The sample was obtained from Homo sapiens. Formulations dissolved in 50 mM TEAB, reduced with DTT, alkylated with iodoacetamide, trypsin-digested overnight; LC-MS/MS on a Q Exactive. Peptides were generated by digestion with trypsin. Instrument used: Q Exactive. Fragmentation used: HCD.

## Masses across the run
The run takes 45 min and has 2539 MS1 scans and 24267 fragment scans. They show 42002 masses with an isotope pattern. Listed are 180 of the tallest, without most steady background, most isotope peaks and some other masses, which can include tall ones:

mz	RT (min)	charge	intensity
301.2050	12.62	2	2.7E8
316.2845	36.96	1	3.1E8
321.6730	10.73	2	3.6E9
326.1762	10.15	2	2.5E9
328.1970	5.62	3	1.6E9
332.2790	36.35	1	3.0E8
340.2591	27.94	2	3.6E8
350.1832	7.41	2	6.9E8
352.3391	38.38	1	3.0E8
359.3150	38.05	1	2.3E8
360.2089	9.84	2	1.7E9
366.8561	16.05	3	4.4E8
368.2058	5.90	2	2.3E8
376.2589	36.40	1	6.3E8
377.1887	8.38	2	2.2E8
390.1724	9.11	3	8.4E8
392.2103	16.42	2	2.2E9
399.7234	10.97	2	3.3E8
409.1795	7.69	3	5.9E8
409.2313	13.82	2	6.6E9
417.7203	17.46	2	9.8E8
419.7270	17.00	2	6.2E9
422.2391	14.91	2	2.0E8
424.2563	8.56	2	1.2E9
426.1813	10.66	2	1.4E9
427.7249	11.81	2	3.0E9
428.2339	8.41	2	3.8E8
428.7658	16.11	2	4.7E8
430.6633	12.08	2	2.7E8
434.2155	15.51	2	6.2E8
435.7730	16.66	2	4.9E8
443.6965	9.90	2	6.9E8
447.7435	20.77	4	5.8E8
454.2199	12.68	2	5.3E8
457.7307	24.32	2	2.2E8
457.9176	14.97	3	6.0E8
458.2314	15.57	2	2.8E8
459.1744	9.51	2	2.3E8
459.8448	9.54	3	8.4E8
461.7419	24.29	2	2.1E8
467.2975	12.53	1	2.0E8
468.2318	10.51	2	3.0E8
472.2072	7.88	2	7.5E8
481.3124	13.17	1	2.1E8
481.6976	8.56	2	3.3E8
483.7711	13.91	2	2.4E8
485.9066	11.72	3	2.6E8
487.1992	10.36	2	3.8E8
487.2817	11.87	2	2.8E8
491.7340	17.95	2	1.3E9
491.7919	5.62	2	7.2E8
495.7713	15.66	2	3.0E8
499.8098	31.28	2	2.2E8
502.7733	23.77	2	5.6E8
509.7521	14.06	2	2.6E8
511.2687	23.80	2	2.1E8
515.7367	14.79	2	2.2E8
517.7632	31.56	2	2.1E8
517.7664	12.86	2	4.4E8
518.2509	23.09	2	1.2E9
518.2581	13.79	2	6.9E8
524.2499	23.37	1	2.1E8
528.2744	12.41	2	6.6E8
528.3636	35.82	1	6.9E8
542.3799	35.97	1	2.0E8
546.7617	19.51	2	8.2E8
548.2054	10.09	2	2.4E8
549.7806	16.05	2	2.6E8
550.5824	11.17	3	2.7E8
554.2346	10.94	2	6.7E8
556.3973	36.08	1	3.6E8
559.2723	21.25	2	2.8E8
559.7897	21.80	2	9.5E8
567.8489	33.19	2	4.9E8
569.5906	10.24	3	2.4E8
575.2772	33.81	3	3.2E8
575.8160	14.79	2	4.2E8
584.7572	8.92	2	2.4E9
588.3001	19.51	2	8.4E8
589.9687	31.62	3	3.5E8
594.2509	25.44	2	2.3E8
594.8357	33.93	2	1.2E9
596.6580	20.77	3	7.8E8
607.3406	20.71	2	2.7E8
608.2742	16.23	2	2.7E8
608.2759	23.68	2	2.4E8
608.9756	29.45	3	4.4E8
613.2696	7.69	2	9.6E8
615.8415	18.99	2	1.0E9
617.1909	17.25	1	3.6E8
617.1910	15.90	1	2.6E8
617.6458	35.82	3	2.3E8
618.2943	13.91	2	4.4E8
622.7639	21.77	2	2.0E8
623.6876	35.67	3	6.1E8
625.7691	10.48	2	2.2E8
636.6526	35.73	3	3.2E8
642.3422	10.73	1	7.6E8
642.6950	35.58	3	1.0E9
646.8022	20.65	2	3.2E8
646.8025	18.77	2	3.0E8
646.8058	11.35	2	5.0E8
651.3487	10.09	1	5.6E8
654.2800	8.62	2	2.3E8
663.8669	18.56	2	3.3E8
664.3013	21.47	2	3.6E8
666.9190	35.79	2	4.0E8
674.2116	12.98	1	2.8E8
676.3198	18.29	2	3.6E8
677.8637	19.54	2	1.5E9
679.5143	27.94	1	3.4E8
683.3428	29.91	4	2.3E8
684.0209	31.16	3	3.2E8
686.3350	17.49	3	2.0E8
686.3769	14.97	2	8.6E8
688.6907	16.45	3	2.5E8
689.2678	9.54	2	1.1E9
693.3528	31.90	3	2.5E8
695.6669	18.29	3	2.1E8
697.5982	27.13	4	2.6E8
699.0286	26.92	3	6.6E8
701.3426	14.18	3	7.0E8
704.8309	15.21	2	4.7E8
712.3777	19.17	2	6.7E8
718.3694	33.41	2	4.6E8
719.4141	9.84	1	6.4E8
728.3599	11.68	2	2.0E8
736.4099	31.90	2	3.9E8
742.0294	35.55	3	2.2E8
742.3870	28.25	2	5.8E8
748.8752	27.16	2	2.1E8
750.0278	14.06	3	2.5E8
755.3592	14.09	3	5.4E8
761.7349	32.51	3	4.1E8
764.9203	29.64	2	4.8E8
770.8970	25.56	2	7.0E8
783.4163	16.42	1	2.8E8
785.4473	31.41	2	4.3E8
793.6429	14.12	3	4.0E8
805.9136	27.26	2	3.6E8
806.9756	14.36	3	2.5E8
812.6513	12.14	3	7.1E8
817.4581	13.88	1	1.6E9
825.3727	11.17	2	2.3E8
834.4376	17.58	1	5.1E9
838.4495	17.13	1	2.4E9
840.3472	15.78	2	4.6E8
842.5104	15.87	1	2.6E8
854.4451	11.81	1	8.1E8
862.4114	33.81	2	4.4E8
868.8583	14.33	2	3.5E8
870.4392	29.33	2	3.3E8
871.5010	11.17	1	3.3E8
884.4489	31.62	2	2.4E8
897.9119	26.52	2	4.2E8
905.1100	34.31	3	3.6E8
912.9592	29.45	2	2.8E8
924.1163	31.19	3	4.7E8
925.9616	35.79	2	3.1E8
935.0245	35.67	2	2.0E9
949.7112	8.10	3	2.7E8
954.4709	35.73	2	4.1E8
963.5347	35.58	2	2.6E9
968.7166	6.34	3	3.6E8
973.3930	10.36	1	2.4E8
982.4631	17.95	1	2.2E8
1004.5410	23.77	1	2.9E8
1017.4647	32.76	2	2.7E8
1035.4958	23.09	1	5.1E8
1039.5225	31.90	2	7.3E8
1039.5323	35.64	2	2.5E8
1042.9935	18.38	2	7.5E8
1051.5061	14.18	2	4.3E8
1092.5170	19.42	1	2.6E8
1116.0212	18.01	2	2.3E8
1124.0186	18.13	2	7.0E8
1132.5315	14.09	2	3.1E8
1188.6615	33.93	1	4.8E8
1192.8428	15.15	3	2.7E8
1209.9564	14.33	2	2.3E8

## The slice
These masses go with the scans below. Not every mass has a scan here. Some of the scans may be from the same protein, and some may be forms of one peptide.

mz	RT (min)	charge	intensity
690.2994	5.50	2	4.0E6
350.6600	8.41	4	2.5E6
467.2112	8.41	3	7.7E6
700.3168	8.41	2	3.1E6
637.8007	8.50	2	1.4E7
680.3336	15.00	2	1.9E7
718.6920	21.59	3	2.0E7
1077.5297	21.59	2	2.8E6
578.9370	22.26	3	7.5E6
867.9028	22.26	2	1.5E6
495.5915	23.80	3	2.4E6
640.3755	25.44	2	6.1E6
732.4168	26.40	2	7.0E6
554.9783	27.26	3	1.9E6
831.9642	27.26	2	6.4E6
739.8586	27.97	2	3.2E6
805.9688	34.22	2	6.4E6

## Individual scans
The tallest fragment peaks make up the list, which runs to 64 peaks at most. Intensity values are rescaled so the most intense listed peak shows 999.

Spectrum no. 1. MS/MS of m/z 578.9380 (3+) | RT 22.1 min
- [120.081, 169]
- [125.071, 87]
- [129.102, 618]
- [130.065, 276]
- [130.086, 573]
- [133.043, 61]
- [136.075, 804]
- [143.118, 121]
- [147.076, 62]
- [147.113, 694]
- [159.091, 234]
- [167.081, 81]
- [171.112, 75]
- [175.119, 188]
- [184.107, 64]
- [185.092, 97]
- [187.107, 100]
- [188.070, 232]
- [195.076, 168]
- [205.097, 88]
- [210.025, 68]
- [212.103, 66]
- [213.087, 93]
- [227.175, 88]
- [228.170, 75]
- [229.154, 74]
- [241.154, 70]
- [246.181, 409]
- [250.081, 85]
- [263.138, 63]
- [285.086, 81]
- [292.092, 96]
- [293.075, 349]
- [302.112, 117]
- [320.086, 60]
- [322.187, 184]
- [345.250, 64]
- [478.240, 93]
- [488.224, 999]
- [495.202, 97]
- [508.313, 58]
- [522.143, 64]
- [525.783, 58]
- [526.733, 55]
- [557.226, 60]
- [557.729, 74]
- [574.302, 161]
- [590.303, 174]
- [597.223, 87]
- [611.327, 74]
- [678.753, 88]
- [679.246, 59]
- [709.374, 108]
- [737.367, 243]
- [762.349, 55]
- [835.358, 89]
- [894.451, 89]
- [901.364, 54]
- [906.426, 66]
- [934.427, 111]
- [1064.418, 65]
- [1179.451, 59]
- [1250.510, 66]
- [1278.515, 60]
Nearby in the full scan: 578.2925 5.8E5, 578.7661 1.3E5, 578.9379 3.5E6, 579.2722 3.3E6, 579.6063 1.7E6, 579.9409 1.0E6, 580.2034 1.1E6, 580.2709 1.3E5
Likeliest peptide: NPDNDERPWCYVVK (confidence 99%)
Protein: Hepatocyte growth factor activator serine protease (HGFAC, Q04756)
Labelled peaks: 147.113 -> y1; 246.181 -> y2; 345.250 -> y3; 508.313 -> y4; 611.327 -> y5; 894.451 -> y7; 525.783 -> y8++; 590.303 -> y9++; 762.349 -> y12++; 212.103 -> b2; 129.102 -> y1-H2O; 130.086 -> y1-NH3; 228.170 -> y2-H2O; 229.154 -> y2-NH3; 195.076 -> b2-NH3; 184.107 -> a2; 136.075 -> imm Y; 159.091 -> imm W

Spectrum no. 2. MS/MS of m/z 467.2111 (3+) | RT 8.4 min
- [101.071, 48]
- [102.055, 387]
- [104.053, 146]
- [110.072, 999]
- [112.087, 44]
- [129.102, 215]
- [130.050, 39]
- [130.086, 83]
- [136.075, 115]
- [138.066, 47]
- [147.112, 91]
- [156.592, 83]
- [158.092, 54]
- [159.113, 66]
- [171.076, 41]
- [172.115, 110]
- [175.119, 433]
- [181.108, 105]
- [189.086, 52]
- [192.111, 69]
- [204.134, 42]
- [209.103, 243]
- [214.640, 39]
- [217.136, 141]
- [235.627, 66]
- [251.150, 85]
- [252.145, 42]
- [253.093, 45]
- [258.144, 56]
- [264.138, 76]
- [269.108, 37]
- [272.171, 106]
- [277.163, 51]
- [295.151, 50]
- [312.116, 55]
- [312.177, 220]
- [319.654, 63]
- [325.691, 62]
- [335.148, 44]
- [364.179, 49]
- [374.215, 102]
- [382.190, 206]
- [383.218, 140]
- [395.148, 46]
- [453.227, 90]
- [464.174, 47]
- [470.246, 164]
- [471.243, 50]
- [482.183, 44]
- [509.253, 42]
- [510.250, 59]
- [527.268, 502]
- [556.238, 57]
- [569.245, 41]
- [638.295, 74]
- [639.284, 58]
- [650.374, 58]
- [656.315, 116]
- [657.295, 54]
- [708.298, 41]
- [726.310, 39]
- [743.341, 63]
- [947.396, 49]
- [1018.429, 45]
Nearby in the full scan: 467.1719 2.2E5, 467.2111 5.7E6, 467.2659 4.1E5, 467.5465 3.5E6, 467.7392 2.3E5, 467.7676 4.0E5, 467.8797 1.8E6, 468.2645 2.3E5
Likeliest peptide: MLHACTSEGSAHR (confidence 99%)
Protein: Hepatocyte growth factor activator serine protease (HGFAC, Q04756)
Labelled peaks: 175.119 -> y1; 312.177 -> y2; 156.592 -> y2++; 383.218 -> y3; 192.111 -> y3++; 470.246 -> y4; 235.627 -> y4++; 527.268 -> y5; 264.138 -> y5++; 656.315 -> y6; 743.341 -> y7; 947.396 -> y9; 1018.429 -> y10; 382.190 -> b3; 453.227 -> b4; 556.238 -> b5; 158.092 -> y1-NH3; 295.151 -> y2-NH3; 509.253 -> y5-H2O; 638.295 -> y6-H2O; 319.654 -> y6-H2O++; 569.245 -> y11-H2O++; 364.179 -> b3-H2O; 726.310 -> b7-H2O; 217.136 -> a2; 171.076 -> int. TS-H2O; 181.108 -> int. HA-CO; 189.086 -> int. TS; 209.103 -> int. HA; 251.150 -> int. LH; 102.055 -> imm E; 104.053 -> imm M; 110.072 -> imm H; 112.087 -> imm R-NH3

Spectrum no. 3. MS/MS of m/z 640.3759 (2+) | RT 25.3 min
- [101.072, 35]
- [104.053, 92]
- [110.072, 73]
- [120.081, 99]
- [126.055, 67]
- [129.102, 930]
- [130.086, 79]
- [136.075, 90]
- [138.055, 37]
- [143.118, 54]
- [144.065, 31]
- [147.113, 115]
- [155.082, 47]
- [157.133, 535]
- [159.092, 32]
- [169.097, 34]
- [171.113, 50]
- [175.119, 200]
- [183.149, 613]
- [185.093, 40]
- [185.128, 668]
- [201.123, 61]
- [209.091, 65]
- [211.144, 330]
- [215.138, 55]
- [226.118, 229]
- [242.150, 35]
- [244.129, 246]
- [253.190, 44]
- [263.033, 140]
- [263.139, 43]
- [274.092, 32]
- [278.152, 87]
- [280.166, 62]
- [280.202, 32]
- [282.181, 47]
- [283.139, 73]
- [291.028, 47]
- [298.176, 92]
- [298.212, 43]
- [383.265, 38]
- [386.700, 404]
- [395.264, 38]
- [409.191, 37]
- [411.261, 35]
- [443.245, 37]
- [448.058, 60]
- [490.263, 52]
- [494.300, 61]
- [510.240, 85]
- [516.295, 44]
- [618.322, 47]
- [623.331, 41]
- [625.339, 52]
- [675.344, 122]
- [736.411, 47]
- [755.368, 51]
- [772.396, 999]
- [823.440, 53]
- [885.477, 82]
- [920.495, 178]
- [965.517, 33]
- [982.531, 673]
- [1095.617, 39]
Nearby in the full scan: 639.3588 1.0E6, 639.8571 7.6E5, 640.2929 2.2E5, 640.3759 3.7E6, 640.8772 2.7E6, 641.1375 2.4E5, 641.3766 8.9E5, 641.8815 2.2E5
Likeliest peptide: AILPLPGQSVER (confidence 99%)
Protein: Inter-alpha-trypsin inhibitor heavy chain H4 (ITIH4, Q14624)
Labelled peaks: 175.119 -> y1; 490.263 -> y4; 618.322 -> y5; 675.344 -> y6; 772.396 -> y7; 386.700 -> y7++; 885.477 -> y8; 443.245 -> y8++; 982.531 -> y9; 1095.617 -> y10; 185.128 -> b2; 298.212 -> b3; 395.264 -> b4; 755.368 -> y7-NH3; 965.517 -> y9-NH3; 280.202 -> b3-H2O; 157.133 -> a2; 155.082 -> int. PG; 183.149 -> int. LP-CO; 211.144 -> int. LP; 283.139 -> int. PGQ; 101.072 -> imm Q

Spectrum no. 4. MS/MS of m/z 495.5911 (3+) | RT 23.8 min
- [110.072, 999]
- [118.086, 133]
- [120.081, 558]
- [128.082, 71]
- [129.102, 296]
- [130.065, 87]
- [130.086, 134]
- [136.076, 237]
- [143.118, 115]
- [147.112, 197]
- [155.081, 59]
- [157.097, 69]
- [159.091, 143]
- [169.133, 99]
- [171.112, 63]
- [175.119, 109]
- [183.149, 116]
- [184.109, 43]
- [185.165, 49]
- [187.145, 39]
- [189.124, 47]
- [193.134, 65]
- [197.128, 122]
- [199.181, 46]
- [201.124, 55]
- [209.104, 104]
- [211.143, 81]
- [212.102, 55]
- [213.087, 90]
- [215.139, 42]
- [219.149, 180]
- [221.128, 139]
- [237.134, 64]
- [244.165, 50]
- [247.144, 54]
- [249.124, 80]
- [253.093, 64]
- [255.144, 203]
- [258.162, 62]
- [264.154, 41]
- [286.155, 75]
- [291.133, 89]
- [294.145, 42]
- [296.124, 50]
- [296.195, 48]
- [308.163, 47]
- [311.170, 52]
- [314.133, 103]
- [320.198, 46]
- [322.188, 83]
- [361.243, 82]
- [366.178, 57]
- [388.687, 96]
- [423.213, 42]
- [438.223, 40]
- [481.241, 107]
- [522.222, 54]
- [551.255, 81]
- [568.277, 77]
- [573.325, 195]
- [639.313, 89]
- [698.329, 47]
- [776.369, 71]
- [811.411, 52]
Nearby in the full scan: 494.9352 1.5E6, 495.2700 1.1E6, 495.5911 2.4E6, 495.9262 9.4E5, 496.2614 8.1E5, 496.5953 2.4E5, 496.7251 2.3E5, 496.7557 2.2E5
Likeliest peptide: NPLVWVHASPEHV (confidence 99%)
Protein: Inter-alpha-trypsin inhibitor heavy chain H4 (ITIH4, Q14624)
Labelled peaks: 118.086 -> y1; 255.144 -> y2; 481.241 -> y4; 568.277 -> y5; 639.313 -> y6; 776.369 -> y7; 388.687 -> y7++; 438.223 -> y8++; 212.102 -> b2; 237.134 -> y2-H2O; 366.178 -> y3-H2O; 308.163 -> b3-NH3; 184.109 -> a2; 296.124 -> int. SPE-H2O; 314.133 -> int. SPE; 423.213 -> int. WVH; 110.072 -> imm H; 159.091 -> imm W

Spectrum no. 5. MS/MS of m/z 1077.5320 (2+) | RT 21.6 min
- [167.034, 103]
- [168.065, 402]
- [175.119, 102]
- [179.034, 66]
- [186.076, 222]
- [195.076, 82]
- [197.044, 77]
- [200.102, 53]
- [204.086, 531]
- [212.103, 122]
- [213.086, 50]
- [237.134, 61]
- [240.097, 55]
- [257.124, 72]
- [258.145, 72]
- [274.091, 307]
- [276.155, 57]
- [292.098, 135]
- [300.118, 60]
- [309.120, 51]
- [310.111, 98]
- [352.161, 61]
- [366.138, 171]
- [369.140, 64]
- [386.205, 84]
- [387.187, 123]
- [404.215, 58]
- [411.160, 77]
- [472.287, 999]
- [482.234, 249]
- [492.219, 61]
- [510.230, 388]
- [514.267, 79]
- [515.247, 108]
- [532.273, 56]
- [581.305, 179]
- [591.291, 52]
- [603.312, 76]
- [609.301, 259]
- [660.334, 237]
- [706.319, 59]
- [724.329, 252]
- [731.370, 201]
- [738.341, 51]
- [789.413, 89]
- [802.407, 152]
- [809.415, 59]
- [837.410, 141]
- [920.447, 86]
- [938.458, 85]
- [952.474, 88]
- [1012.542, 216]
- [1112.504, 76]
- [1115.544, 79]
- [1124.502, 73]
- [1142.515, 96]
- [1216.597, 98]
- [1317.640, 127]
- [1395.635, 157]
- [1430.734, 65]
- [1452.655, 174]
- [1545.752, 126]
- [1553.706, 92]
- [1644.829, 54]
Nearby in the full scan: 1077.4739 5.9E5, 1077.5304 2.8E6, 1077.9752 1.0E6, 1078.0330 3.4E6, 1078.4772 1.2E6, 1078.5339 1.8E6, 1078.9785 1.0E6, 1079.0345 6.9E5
Likeliest peptide: VTGDHVDLTTCPLAAGAQQEK (confidence 99%)
Protein: Cystatin-M (CST6, Q15828)
Labelled peaks: 276.155 -> y2; 404.215 -> y3; 532.273 -> y4; 603.312 -> y5; 660.334 -> y6; 731.370 -> y7; 802.407 -> y8; 1012.542 -> y10; 1115.544 -> y11; 1216.597 -> y12; 1317.640 -> y13; 1430.734 -> y14; 1545.752 -> y15; 1644.829 -> y16; 258.145 -> b3; 510.230 -> b5; 609.301 -> b6; 724.329 -> b7; 837.410 -> b8; 938.458 -> b9; 1142.515 -> b11; 386.205 -> y3-H2O; 387.187 -> y3-NH3; 514.267 -> y4-H2O; 515.247 -> y4-NH3; 492.219 -> b5-H2O; 591.291 -> b6-H2O; 706.319 -> b7-H2O; 920.447 -> b9-H2O; 1124.502 -> b11-H2O; 482.234 -> a5; 581.305 -> a6; 809.415 -> a8; 200.102 -> int. AQ; 237.134 -> int. HV; 257.124 -> int. QQ; 352.161 -> int. DHV; 411.160 -> int. TGDH

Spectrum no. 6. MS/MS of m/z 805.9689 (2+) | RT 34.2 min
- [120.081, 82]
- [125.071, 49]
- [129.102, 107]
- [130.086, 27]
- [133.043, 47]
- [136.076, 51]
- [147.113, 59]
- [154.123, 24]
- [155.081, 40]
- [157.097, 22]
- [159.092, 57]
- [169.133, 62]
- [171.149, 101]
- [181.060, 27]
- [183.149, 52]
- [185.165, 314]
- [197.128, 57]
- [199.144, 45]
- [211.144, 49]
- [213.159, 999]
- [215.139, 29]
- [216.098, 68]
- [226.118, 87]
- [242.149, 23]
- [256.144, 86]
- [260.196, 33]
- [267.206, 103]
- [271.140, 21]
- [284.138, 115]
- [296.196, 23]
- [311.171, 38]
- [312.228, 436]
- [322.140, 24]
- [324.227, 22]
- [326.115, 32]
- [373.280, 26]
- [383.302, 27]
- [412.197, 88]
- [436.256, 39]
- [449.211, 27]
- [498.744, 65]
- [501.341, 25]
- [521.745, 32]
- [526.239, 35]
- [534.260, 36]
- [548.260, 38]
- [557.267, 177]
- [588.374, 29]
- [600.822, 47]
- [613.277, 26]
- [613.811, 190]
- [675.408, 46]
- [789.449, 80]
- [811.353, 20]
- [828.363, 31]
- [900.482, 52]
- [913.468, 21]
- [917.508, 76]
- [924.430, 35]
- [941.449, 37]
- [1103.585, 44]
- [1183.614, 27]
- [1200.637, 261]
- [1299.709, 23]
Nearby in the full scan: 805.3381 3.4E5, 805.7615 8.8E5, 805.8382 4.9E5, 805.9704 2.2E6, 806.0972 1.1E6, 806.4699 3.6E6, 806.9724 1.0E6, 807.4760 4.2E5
Likeliest peptide: VLVVPWQNSSQLLK (confidence 99%)
Protein: Cystatin-M (CST6, Q15828)
Labelled peaks: 147.113 -> y1; 260.196 -> y2; 373.280 -> y3; 501.341 -> y4; 588.374 -> y5; 675.408 -> y6; 789.449 -> y7; 917.508 -> y8; 1103.585 -> y9; 1200.637 -> y10; 600.822 -> y10++; 1299.709 -> y11; 213.159 -> b2; 312.228 -> b3; 129.102 -> y1-H2O; 130.086 -> y1-NH3; 900.482 -> y8-NH3; 1183.614 -> y10-NH3; 185.165 -> a2; 169.133 -> int. VP-CO; 171.149 -> int. VV-CO; 197.128 -> int. VP; 199.144 -> int. VV; 216.098 -> int. SQ; 242.149 -> int. QL; 256.144 -> int. PW-CO; 284.138 -> int. PW; 296.196 -> int. VVP; 412.197 -> int. PWQ; 526.239 -> int. PWQN; 613.277 -> int. PWQNS; 159.092 -> imm W

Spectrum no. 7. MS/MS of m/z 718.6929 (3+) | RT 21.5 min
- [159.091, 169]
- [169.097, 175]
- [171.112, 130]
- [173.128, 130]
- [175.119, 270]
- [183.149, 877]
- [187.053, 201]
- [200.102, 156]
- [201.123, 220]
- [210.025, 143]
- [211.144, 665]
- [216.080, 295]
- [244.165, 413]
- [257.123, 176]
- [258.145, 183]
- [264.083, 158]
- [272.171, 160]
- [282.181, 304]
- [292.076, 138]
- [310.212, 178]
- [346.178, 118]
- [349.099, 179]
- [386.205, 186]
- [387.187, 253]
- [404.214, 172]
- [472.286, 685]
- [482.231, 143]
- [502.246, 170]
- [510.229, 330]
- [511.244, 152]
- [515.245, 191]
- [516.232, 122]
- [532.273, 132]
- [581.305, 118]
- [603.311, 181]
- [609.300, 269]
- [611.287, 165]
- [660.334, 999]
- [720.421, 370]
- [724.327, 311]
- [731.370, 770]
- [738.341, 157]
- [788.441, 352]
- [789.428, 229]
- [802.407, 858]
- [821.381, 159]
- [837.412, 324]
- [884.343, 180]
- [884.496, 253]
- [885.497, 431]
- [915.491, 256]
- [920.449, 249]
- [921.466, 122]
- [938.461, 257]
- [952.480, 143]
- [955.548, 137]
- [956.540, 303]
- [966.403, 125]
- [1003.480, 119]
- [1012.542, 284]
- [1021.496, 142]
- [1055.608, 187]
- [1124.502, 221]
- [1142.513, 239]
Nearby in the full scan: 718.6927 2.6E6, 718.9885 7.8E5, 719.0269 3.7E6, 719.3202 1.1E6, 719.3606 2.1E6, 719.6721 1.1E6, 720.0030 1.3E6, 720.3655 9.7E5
The same neutral mass as scan 5, in a different charge state and at about the same time. Recurring here: that scan's b11, y3, y4, y5, y6, y7, y8 and y10.
Likeliest peptide: VTGDHVDLTTCPLAAGAQQEK (confidence 99%)
Protein: Cystatin-M (CST6, Q15828)
Labelled peaks: 404.214 -> y3; 532.273 -> y4; 603.311 -> y5; 660.334 -> y6; 731.370 -> y7; 802.407 -> y8; 915.491 -> y9; 1012.542 -> y10; 201.123 -> b2; 258.145 -> b3; 510.229 -> b5; 609.300 -> b6; 724.327 -> b7; 837.412 -> b8; 938.461 -> b9; 1142.513 -> b11; 386.205 -> y3-H2O; 387.187 -> y3-NH3; 515.245 -> y4-NH3; 920.449 -> b9-H2O; 1021.496 -> b10-H2O; 1124.502 -> b11-H2O; 611.287 -> b12-H2O++; 173.128 -> a2; 581.305 -> a6; 183.149 -> int. PL-CO; 200.102 -> int. AQ; 211.144 -> int. PL; 257.123 -> int. QQ; 282.181 -> int. PLA

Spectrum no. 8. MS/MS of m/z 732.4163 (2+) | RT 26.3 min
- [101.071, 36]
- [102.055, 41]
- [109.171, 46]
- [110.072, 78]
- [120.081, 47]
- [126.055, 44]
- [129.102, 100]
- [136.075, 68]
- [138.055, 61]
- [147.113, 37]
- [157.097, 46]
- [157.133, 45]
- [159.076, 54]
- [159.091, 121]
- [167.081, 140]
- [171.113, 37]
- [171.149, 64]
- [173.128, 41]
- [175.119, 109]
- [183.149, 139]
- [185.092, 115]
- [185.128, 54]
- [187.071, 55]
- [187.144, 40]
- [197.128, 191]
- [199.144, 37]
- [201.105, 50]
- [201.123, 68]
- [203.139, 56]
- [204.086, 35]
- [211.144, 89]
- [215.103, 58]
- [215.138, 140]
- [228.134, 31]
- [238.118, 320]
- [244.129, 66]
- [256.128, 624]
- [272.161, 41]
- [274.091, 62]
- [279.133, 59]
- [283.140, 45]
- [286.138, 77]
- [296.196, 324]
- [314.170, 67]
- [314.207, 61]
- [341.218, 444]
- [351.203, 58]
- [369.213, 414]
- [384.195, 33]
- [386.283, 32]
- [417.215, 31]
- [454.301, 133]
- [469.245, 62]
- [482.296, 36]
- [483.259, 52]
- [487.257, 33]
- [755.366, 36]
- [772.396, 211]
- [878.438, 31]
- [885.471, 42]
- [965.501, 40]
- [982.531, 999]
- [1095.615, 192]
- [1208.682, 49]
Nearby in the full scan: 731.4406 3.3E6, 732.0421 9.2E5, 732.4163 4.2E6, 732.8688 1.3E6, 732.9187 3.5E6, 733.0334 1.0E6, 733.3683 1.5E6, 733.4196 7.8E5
Compared with scan 3, the neutral mass is about 184.08 Da heavier. Shared peaks include that scan's y1, y7, y8, y9 and y10. Shifted by that mass: scan 3's b2 to 369.213 (b4 here), b3 to 482.296 (b5 here).
Likeliest peptide: PSAILPLPGQSVER (confidence 99%)
Protein: Inter-alpha-trypsin inhibitor heavy chain H4 (ITIH4, Q14624)
Labelled peaks: 175.119 -> y1; 772.396 -> y7; 885.471 -> y8; 982.531 -> y9; 1095.615 -> y10; 185.092 -> b2; 256.128 -> b3; 369.213 -> b4; 482.296 -> b5; 755.366 -> y7-NH3; 965.501 -> y9-NH3; 483.259 -> y9-NH3++; 167.081 -> b2-H2O; 238.118 -> b3-H2O; 351.203 -> b4-H2O; 157.097 -> a2; 228.134 -> a3; 341.218 -> a4; 454.301 -> a5; 157.133 -> int. AI-CO; 159.076 -> int. SA; 183.149 -> int. LP-CO; 185.128 -> int. AI; 211.144 -> int. LP; 272.161 -> int. SAI; 283.140 -> int. PGQ; 101.071 -> imm Q; 102.055 -> imm E

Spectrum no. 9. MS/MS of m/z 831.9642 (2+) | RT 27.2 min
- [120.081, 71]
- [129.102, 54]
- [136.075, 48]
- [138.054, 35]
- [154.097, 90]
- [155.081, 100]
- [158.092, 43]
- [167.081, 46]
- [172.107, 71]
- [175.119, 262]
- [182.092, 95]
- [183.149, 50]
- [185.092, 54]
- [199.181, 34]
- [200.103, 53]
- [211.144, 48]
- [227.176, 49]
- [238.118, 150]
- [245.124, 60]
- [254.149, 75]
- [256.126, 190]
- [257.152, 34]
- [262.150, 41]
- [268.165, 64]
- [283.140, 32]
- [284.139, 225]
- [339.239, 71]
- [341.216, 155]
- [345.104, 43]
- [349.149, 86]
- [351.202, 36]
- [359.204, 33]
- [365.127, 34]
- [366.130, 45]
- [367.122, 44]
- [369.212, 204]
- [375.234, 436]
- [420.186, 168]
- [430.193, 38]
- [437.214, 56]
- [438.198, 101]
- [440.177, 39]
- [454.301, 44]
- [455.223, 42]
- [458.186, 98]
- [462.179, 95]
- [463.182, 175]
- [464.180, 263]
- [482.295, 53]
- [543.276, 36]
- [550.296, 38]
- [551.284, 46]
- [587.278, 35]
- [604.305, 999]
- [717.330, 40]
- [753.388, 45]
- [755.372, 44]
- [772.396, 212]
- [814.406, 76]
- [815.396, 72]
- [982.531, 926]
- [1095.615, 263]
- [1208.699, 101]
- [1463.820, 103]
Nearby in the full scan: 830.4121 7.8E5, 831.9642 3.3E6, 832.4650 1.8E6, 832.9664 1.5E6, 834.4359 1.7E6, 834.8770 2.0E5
Against scan 8, this peptide measures about 199.10 Da heavier. Shared peaks include scan 8's y1, y7, y9 and y10. Moved by the same mass: scan 8's b3 to 455.223 (b5 here).
Likeliest peptide: QAPSAILPLPGQSVER (confidence 90%)
Protein: Inter-alpha-trypsin inhibitor heavy chain H4 (ITIH4, Q14624)
Labelled peaks: 175.119 -> y1; 772.396 -> y7; 982.531 -> y9; 1095.615 -> y10; 1208.699 -> y11; 1463.820 -> y14; 200.103 -> b2; 455.223 -> b5; 158.092 -> y1-NH3; 755.372 -> y7-NH3; 182.092 -> b2-H2O; 437.214 -> b5-H2O; 438.198 -> b5-NH3; 550.296 -> b6-H2O; 551.284 -> b6-NH3; 172.107 -> a2; 268.165 -> int. LPG; 283.140 -> int. PGQ; 369.212 -> int. PSAI; 482.295 -> int. PSAIL

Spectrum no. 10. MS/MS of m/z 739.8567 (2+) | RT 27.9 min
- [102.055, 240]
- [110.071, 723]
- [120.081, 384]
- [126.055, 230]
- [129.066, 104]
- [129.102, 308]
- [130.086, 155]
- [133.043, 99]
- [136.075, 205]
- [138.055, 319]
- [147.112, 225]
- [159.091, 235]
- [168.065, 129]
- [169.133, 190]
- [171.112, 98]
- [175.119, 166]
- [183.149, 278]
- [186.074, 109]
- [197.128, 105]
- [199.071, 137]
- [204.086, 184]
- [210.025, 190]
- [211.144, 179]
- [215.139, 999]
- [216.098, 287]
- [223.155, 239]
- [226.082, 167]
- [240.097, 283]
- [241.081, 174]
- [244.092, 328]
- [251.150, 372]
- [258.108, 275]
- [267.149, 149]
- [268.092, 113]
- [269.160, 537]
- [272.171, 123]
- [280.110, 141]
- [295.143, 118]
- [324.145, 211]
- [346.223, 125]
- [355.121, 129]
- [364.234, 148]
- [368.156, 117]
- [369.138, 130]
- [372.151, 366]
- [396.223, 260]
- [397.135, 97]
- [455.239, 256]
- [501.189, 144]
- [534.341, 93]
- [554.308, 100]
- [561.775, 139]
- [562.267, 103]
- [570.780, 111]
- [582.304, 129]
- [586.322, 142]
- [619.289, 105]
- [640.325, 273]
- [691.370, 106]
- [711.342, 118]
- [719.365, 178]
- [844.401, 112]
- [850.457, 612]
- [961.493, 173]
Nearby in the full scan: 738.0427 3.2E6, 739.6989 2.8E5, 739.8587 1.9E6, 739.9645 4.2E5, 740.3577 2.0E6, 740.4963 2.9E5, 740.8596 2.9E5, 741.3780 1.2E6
Likeliest peptide: NEQEQPLGQWHL (confidence 99%)
Protein: Sulfhydryl oxidase 1 (QSOX1, O00391)
Labelled peaks: 269.160 -> y2; 455.239 -> y3; 640.325 -> y5; 850.457 -> y7; 244.092 -> b2; 372.151 -> b3; 501.189 -> b4; 251.150 -> y2-H2O; 961.493 -> y8-NH3; 226.082 -> b2-H2O; 355.121 -> b3-NH3; 216.098 -> a2; 396.223 -> int. QPLG; 582.304 -> int. PLGQW; 719.365 -> int. PLGQWH; 102.055 -> imm E; 110.071 -> imm H; 159.091 -> imm W

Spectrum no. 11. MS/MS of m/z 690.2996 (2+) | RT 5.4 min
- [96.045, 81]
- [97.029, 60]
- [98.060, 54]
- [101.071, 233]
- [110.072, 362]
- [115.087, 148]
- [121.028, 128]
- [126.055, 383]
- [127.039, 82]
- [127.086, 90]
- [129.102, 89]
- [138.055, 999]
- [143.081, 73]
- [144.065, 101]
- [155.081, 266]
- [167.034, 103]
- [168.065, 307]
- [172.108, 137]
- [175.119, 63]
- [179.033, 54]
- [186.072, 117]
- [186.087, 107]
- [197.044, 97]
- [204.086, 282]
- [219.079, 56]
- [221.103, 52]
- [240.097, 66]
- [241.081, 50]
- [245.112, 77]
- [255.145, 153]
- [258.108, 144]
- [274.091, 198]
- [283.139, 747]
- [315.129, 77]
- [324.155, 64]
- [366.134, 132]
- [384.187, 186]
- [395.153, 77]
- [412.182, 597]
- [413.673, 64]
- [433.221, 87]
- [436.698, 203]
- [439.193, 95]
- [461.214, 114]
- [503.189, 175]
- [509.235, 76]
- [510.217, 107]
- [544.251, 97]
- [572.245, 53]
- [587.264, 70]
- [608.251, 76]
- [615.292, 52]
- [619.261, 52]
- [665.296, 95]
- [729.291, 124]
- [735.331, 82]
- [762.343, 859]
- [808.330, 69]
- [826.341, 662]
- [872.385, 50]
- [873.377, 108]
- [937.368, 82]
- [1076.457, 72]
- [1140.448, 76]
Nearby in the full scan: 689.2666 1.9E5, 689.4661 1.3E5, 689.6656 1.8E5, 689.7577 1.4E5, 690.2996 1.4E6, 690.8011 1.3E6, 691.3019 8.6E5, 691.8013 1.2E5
Likeliest peptide: AAPGQEPPEHM[Oxidation]AE (confidence 99%)
Protein: Sulfhydryl oxidase 1 (QSOX1, O00391)
Labelled peaks: 366.134 -> y3; 503.189 -> y4; 729.291 -> y6; 826.341 -> y7; 413.673 -> y7++; 1140.448 -> y10; 619.261 -> y11++; 143.081 -> b2; 439.193 -> y4-CH4SO; 762.343 -> y7-CH4SO; 808.330 -> y7-H2O; 937.368 -> y8-H2O; 1076.457 -> y10-CH4SO; 587.264 -> y11-CH4SO++; 572.245 -> b11-H2O++; 608.251 -> b12-NH3++; 115.087 -> a2; 283.139 -> int. PGQ; 315.129 -> int. GQE; 324.155 -> int. EPP; 412.182 -> int. PGQE; 461.214 -> int. PPEH; 509.235 -> int. PGQEP; 101.071 -> imm Q; 110.072 -> imm H

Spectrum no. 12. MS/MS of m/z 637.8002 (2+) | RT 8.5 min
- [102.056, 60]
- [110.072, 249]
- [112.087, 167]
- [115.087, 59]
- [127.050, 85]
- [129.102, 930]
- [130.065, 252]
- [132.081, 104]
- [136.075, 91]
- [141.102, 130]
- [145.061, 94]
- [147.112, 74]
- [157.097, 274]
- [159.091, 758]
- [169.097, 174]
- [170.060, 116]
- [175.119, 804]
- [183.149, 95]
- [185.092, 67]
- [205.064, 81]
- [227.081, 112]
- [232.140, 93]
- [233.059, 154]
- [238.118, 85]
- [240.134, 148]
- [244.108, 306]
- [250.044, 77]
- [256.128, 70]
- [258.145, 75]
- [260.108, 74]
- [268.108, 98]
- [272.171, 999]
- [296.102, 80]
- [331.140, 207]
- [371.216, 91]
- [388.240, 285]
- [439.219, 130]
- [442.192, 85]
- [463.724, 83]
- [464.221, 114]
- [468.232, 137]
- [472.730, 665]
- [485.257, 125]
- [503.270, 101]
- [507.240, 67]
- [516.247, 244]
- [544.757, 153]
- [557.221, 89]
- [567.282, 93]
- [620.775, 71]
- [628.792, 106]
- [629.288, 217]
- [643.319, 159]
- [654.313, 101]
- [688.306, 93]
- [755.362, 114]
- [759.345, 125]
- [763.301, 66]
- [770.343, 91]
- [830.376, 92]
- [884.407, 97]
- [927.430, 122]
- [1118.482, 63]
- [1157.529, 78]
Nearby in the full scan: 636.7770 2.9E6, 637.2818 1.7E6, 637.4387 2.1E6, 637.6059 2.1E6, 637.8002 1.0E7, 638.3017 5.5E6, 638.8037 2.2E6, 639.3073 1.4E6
Likeliest peptide: WGSPAASDDGRR (confidence 99%)
Protein: Inter-alpha-trypsin inhibitor heavy chain H4 (ITIH4, Q14624)
Labelled peaks: 175.119 -> y1; 388.240 -> y3; 503.270 -> y4; 472.730 -> y9++; 516.247 -> y10++; 544.757 -> y11++; 244.108 -> b2; 331.140 -> b3; 371.216 -> y3-NH3; 485.257 -> y4-H2O; 688.306 -> y6-NH3; 830.376 -> y8-NH3; 927.430 -> y9-NH3; 463.724 -> y9-H2O++; 464.221 -> y9-NH3++; 507.240 -> y10-H2O++; 628.792 -> prec-H2O++; 629.288 -> prec-NH3++; 127.050 -> int. GS-H2O; 141.102 -> int. PA-CO; 145.061 -> int. GS; 157.097 -> int. SP-CO; 169.097 -> int. PA; 185.092 -> int. SP; 238.118 -> int. SPA-H2O; 240.134 -> int. PAA; 256.128 -> int. SPA; 442.192 -> int. PAASD; 557.221 -> int. PAASDD; 112.087 -> imm R-NH3; 159.091 -> imm W

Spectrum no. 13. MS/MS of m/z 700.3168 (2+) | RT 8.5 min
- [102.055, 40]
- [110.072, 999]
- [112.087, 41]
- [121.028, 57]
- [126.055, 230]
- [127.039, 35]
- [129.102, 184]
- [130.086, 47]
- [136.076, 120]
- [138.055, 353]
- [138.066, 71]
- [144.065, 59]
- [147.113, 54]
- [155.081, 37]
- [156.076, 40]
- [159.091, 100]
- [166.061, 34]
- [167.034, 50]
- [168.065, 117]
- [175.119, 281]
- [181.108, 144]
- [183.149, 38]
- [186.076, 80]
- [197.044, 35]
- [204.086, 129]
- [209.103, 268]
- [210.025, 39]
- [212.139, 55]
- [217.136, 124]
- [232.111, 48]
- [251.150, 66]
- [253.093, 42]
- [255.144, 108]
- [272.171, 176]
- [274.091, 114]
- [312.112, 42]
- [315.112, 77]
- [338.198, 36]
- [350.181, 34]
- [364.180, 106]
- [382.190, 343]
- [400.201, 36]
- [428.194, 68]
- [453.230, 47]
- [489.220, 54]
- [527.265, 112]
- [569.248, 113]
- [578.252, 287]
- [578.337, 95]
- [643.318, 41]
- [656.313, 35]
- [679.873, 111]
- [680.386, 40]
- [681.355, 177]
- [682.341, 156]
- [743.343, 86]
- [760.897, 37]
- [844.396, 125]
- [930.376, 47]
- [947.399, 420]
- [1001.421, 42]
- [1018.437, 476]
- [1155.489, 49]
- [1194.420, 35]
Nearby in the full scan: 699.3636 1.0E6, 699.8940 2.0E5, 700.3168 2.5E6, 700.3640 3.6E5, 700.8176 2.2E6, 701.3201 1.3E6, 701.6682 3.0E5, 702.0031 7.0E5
Same neutral mass as scan 2, at another charge and at about the same time. Shared peaks include scan 2's b3, b4, y1, y5, y6, y7, y9 and y10.
Likeliest peptide: MLHACTSEGSAHR (confidence 99%)
Protein: Hepatocyte growth factor activator serine protease (HGFAC, Q04756)
Labelled peaks: 175.119 -> y1; 527.265 -> y5; 656.313 -> y6; 743.343 -> y7; 844.396 -> y8; 947.399 -> y9; 1018.437 -> y10; 1155.489 -> y11; 578.252 -> y11++; 382.190 -> b3; 453.230 -> b4; 930.376 -> b9; 1001.421 -> y10-NH3; 569.248 -> y11-H2O++; 364.180 -> b3-H2O; 217.136 -> a2; 181.108 -> int. HA-CO; 209.103 -> int. HA; 251.150 -> int. LH; 312.112 -> int. HAC; 102.055 -> imm E; 110.072 -> imm H; 112.087 -> imm R-NH3

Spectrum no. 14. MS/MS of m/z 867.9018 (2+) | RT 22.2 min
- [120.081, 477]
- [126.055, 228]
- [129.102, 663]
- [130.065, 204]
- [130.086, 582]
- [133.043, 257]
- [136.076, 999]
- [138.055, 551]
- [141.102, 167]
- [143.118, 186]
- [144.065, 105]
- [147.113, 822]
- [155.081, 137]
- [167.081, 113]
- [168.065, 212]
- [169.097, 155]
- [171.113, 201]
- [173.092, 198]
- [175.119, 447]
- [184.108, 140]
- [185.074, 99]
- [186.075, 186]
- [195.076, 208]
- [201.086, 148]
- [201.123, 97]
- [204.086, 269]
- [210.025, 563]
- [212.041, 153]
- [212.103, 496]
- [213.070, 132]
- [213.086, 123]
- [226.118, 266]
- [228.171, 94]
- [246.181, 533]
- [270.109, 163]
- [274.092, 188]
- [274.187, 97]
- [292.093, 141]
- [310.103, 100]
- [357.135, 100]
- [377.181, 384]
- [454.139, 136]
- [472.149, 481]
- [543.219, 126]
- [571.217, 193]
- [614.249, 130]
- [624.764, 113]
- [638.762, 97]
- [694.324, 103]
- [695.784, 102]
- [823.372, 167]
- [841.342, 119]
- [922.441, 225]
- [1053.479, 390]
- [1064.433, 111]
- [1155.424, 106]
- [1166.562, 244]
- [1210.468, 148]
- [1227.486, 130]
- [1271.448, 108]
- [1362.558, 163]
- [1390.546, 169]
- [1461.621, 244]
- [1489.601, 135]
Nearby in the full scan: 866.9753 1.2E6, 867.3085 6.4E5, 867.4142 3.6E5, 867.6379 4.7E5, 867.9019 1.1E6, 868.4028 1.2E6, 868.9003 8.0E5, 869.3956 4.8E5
The same neutral mass as scan 1, at another charge and at about the same time. Recurring here: that scan's b2, y1 and y2.
Likeliest peptide: NPDNDERPWCYVVK (confidence 85%)
Protein: Hepatocyte growth factor activator serine protease (HGFAC, Q04756)
Labelled peaks: 147.113 -> y1; 246.181 -> y2; 212.103 -> b2; 841.342 -> b7; 1227.486 -> b10; 614.249 -> b10++; 1390.546 -> b11; 1489.601 -> b12; 129.102 -> y1-H2O; 130.086 -> y1-NH3; 228.171 -> y2-H2O; 195.076 -> b2-NH3; 310.103 -> b3-NH3; 184.108 -> a2; 1362.558 -> a11; 1461.621 -> a12; 136.076 -> imm Y

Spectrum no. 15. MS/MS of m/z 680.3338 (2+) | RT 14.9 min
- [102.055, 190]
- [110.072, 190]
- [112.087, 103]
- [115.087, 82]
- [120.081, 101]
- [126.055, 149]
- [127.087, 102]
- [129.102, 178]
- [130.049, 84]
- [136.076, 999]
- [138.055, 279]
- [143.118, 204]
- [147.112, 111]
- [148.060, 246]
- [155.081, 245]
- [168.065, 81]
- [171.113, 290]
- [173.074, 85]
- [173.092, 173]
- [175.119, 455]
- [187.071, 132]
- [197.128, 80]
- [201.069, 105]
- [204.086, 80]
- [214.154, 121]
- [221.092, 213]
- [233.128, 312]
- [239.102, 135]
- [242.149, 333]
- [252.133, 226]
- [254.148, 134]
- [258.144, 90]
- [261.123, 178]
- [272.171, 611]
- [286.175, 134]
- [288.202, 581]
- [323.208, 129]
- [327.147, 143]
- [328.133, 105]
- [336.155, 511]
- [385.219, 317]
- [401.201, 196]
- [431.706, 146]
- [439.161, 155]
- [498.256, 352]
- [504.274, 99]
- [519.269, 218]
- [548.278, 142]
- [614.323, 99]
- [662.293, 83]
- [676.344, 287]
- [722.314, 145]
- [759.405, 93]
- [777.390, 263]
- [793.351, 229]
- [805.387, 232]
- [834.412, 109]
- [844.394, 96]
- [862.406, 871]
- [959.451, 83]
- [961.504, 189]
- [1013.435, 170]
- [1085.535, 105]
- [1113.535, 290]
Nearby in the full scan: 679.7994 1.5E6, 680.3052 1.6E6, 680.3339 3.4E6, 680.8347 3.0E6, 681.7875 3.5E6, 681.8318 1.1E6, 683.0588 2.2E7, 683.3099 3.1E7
Likeliest peptide: RLDYQEGPPGVE (confidence 99%)
Protein: Inter-alpha-trypsin inhibitor heavy chain H4 (ITIH4, Q14624)
Labelled peaks: 148.060 -> y1; 401.201 -> y4; 498.256 -> y5; 385.219 -> b3; 548.278 -> b4; 676.344 -> b5; 805.387 -> b6; 862.406 -> b7; 431.706 -> b7++; 959.451 -> b8; 1113.535 -> b10; 130.049 -> y1-H2O; 844.394 -> b7-H2O; 777.390 -> a6; 834.412 -> a7; 1085.535 -> a10; 252.133 -> int. GPP; 254.148 -> int. PGV; 102.055 -> imm E; 112.087 -> imm R-NH3; 136.076 -> imm Y

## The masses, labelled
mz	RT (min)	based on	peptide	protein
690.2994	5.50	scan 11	AAPGQEPPEHM[Oxidation]AE	QSOX1
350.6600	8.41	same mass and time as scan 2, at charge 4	MLHACTSEGSAHR	HGFAC
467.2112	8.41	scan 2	MLHACTSEGSAHR	HGFAC
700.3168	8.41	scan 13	MLHACTSEGSAHR	HGFAC
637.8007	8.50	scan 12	WGSPAASDDGRR	ITIH4
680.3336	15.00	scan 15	RLDYQEGPPGVE	ITIH4
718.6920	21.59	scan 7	VTGDHVDLTTCPLAAGAQQEK	CST6
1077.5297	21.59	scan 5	VTGDHVDLTTCPLAAGAQQEK	CST6
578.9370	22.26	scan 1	NPDNDERPWCYVVK	HGFAC
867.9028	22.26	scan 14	NPDNDERPWCYVVK	HGFAC
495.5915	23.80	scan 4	NPLVWVHASPEHV	ITIH4
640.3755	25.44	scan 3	AILPLPGQSVER	ITIH4
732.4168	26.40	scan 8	PSAILPLPGQSVER	ITIH4
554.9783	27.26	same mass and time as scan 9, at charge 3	QAPSAILPLPGQSVER	ITIH4
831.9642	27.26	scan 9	QAPSAILPLPGQSVER	ITIH4
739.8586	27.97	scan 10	NEQEQPLGQWHL	QSOX1
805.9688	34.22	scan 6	VLVVPWQNSSQLLK	CST6

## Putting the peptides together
- Scans 1, 2, 13 and 14: 2 peptides of Hepatocyte growth factor activator serine protease (HGFAC, Q04756). These scans cover residues 118-130 and 340-353 of its 655 residues.
- Scans 3, 4, 8, 9, 12 and 15: 6 peptides of Inter-alpha-trypsin inhibitor heavy chain H4 (ITIH4, Q14624). These scans cover residues 730-745, 789-801, 884-895 and 911-922 of its 930 residues.
- Scans 5, 6 and 7: 2 peptides of Cystatin-M (CST6, Q15828). These scans cover residues 103-123 and 130-143 of its 149 residues.
- Scans 10 and 11: 2 peptides of Sulfhydryl oxidase 1 (QSOX1, O00391). These scans cover residues 615-627 and 631-642 of its 747 residues.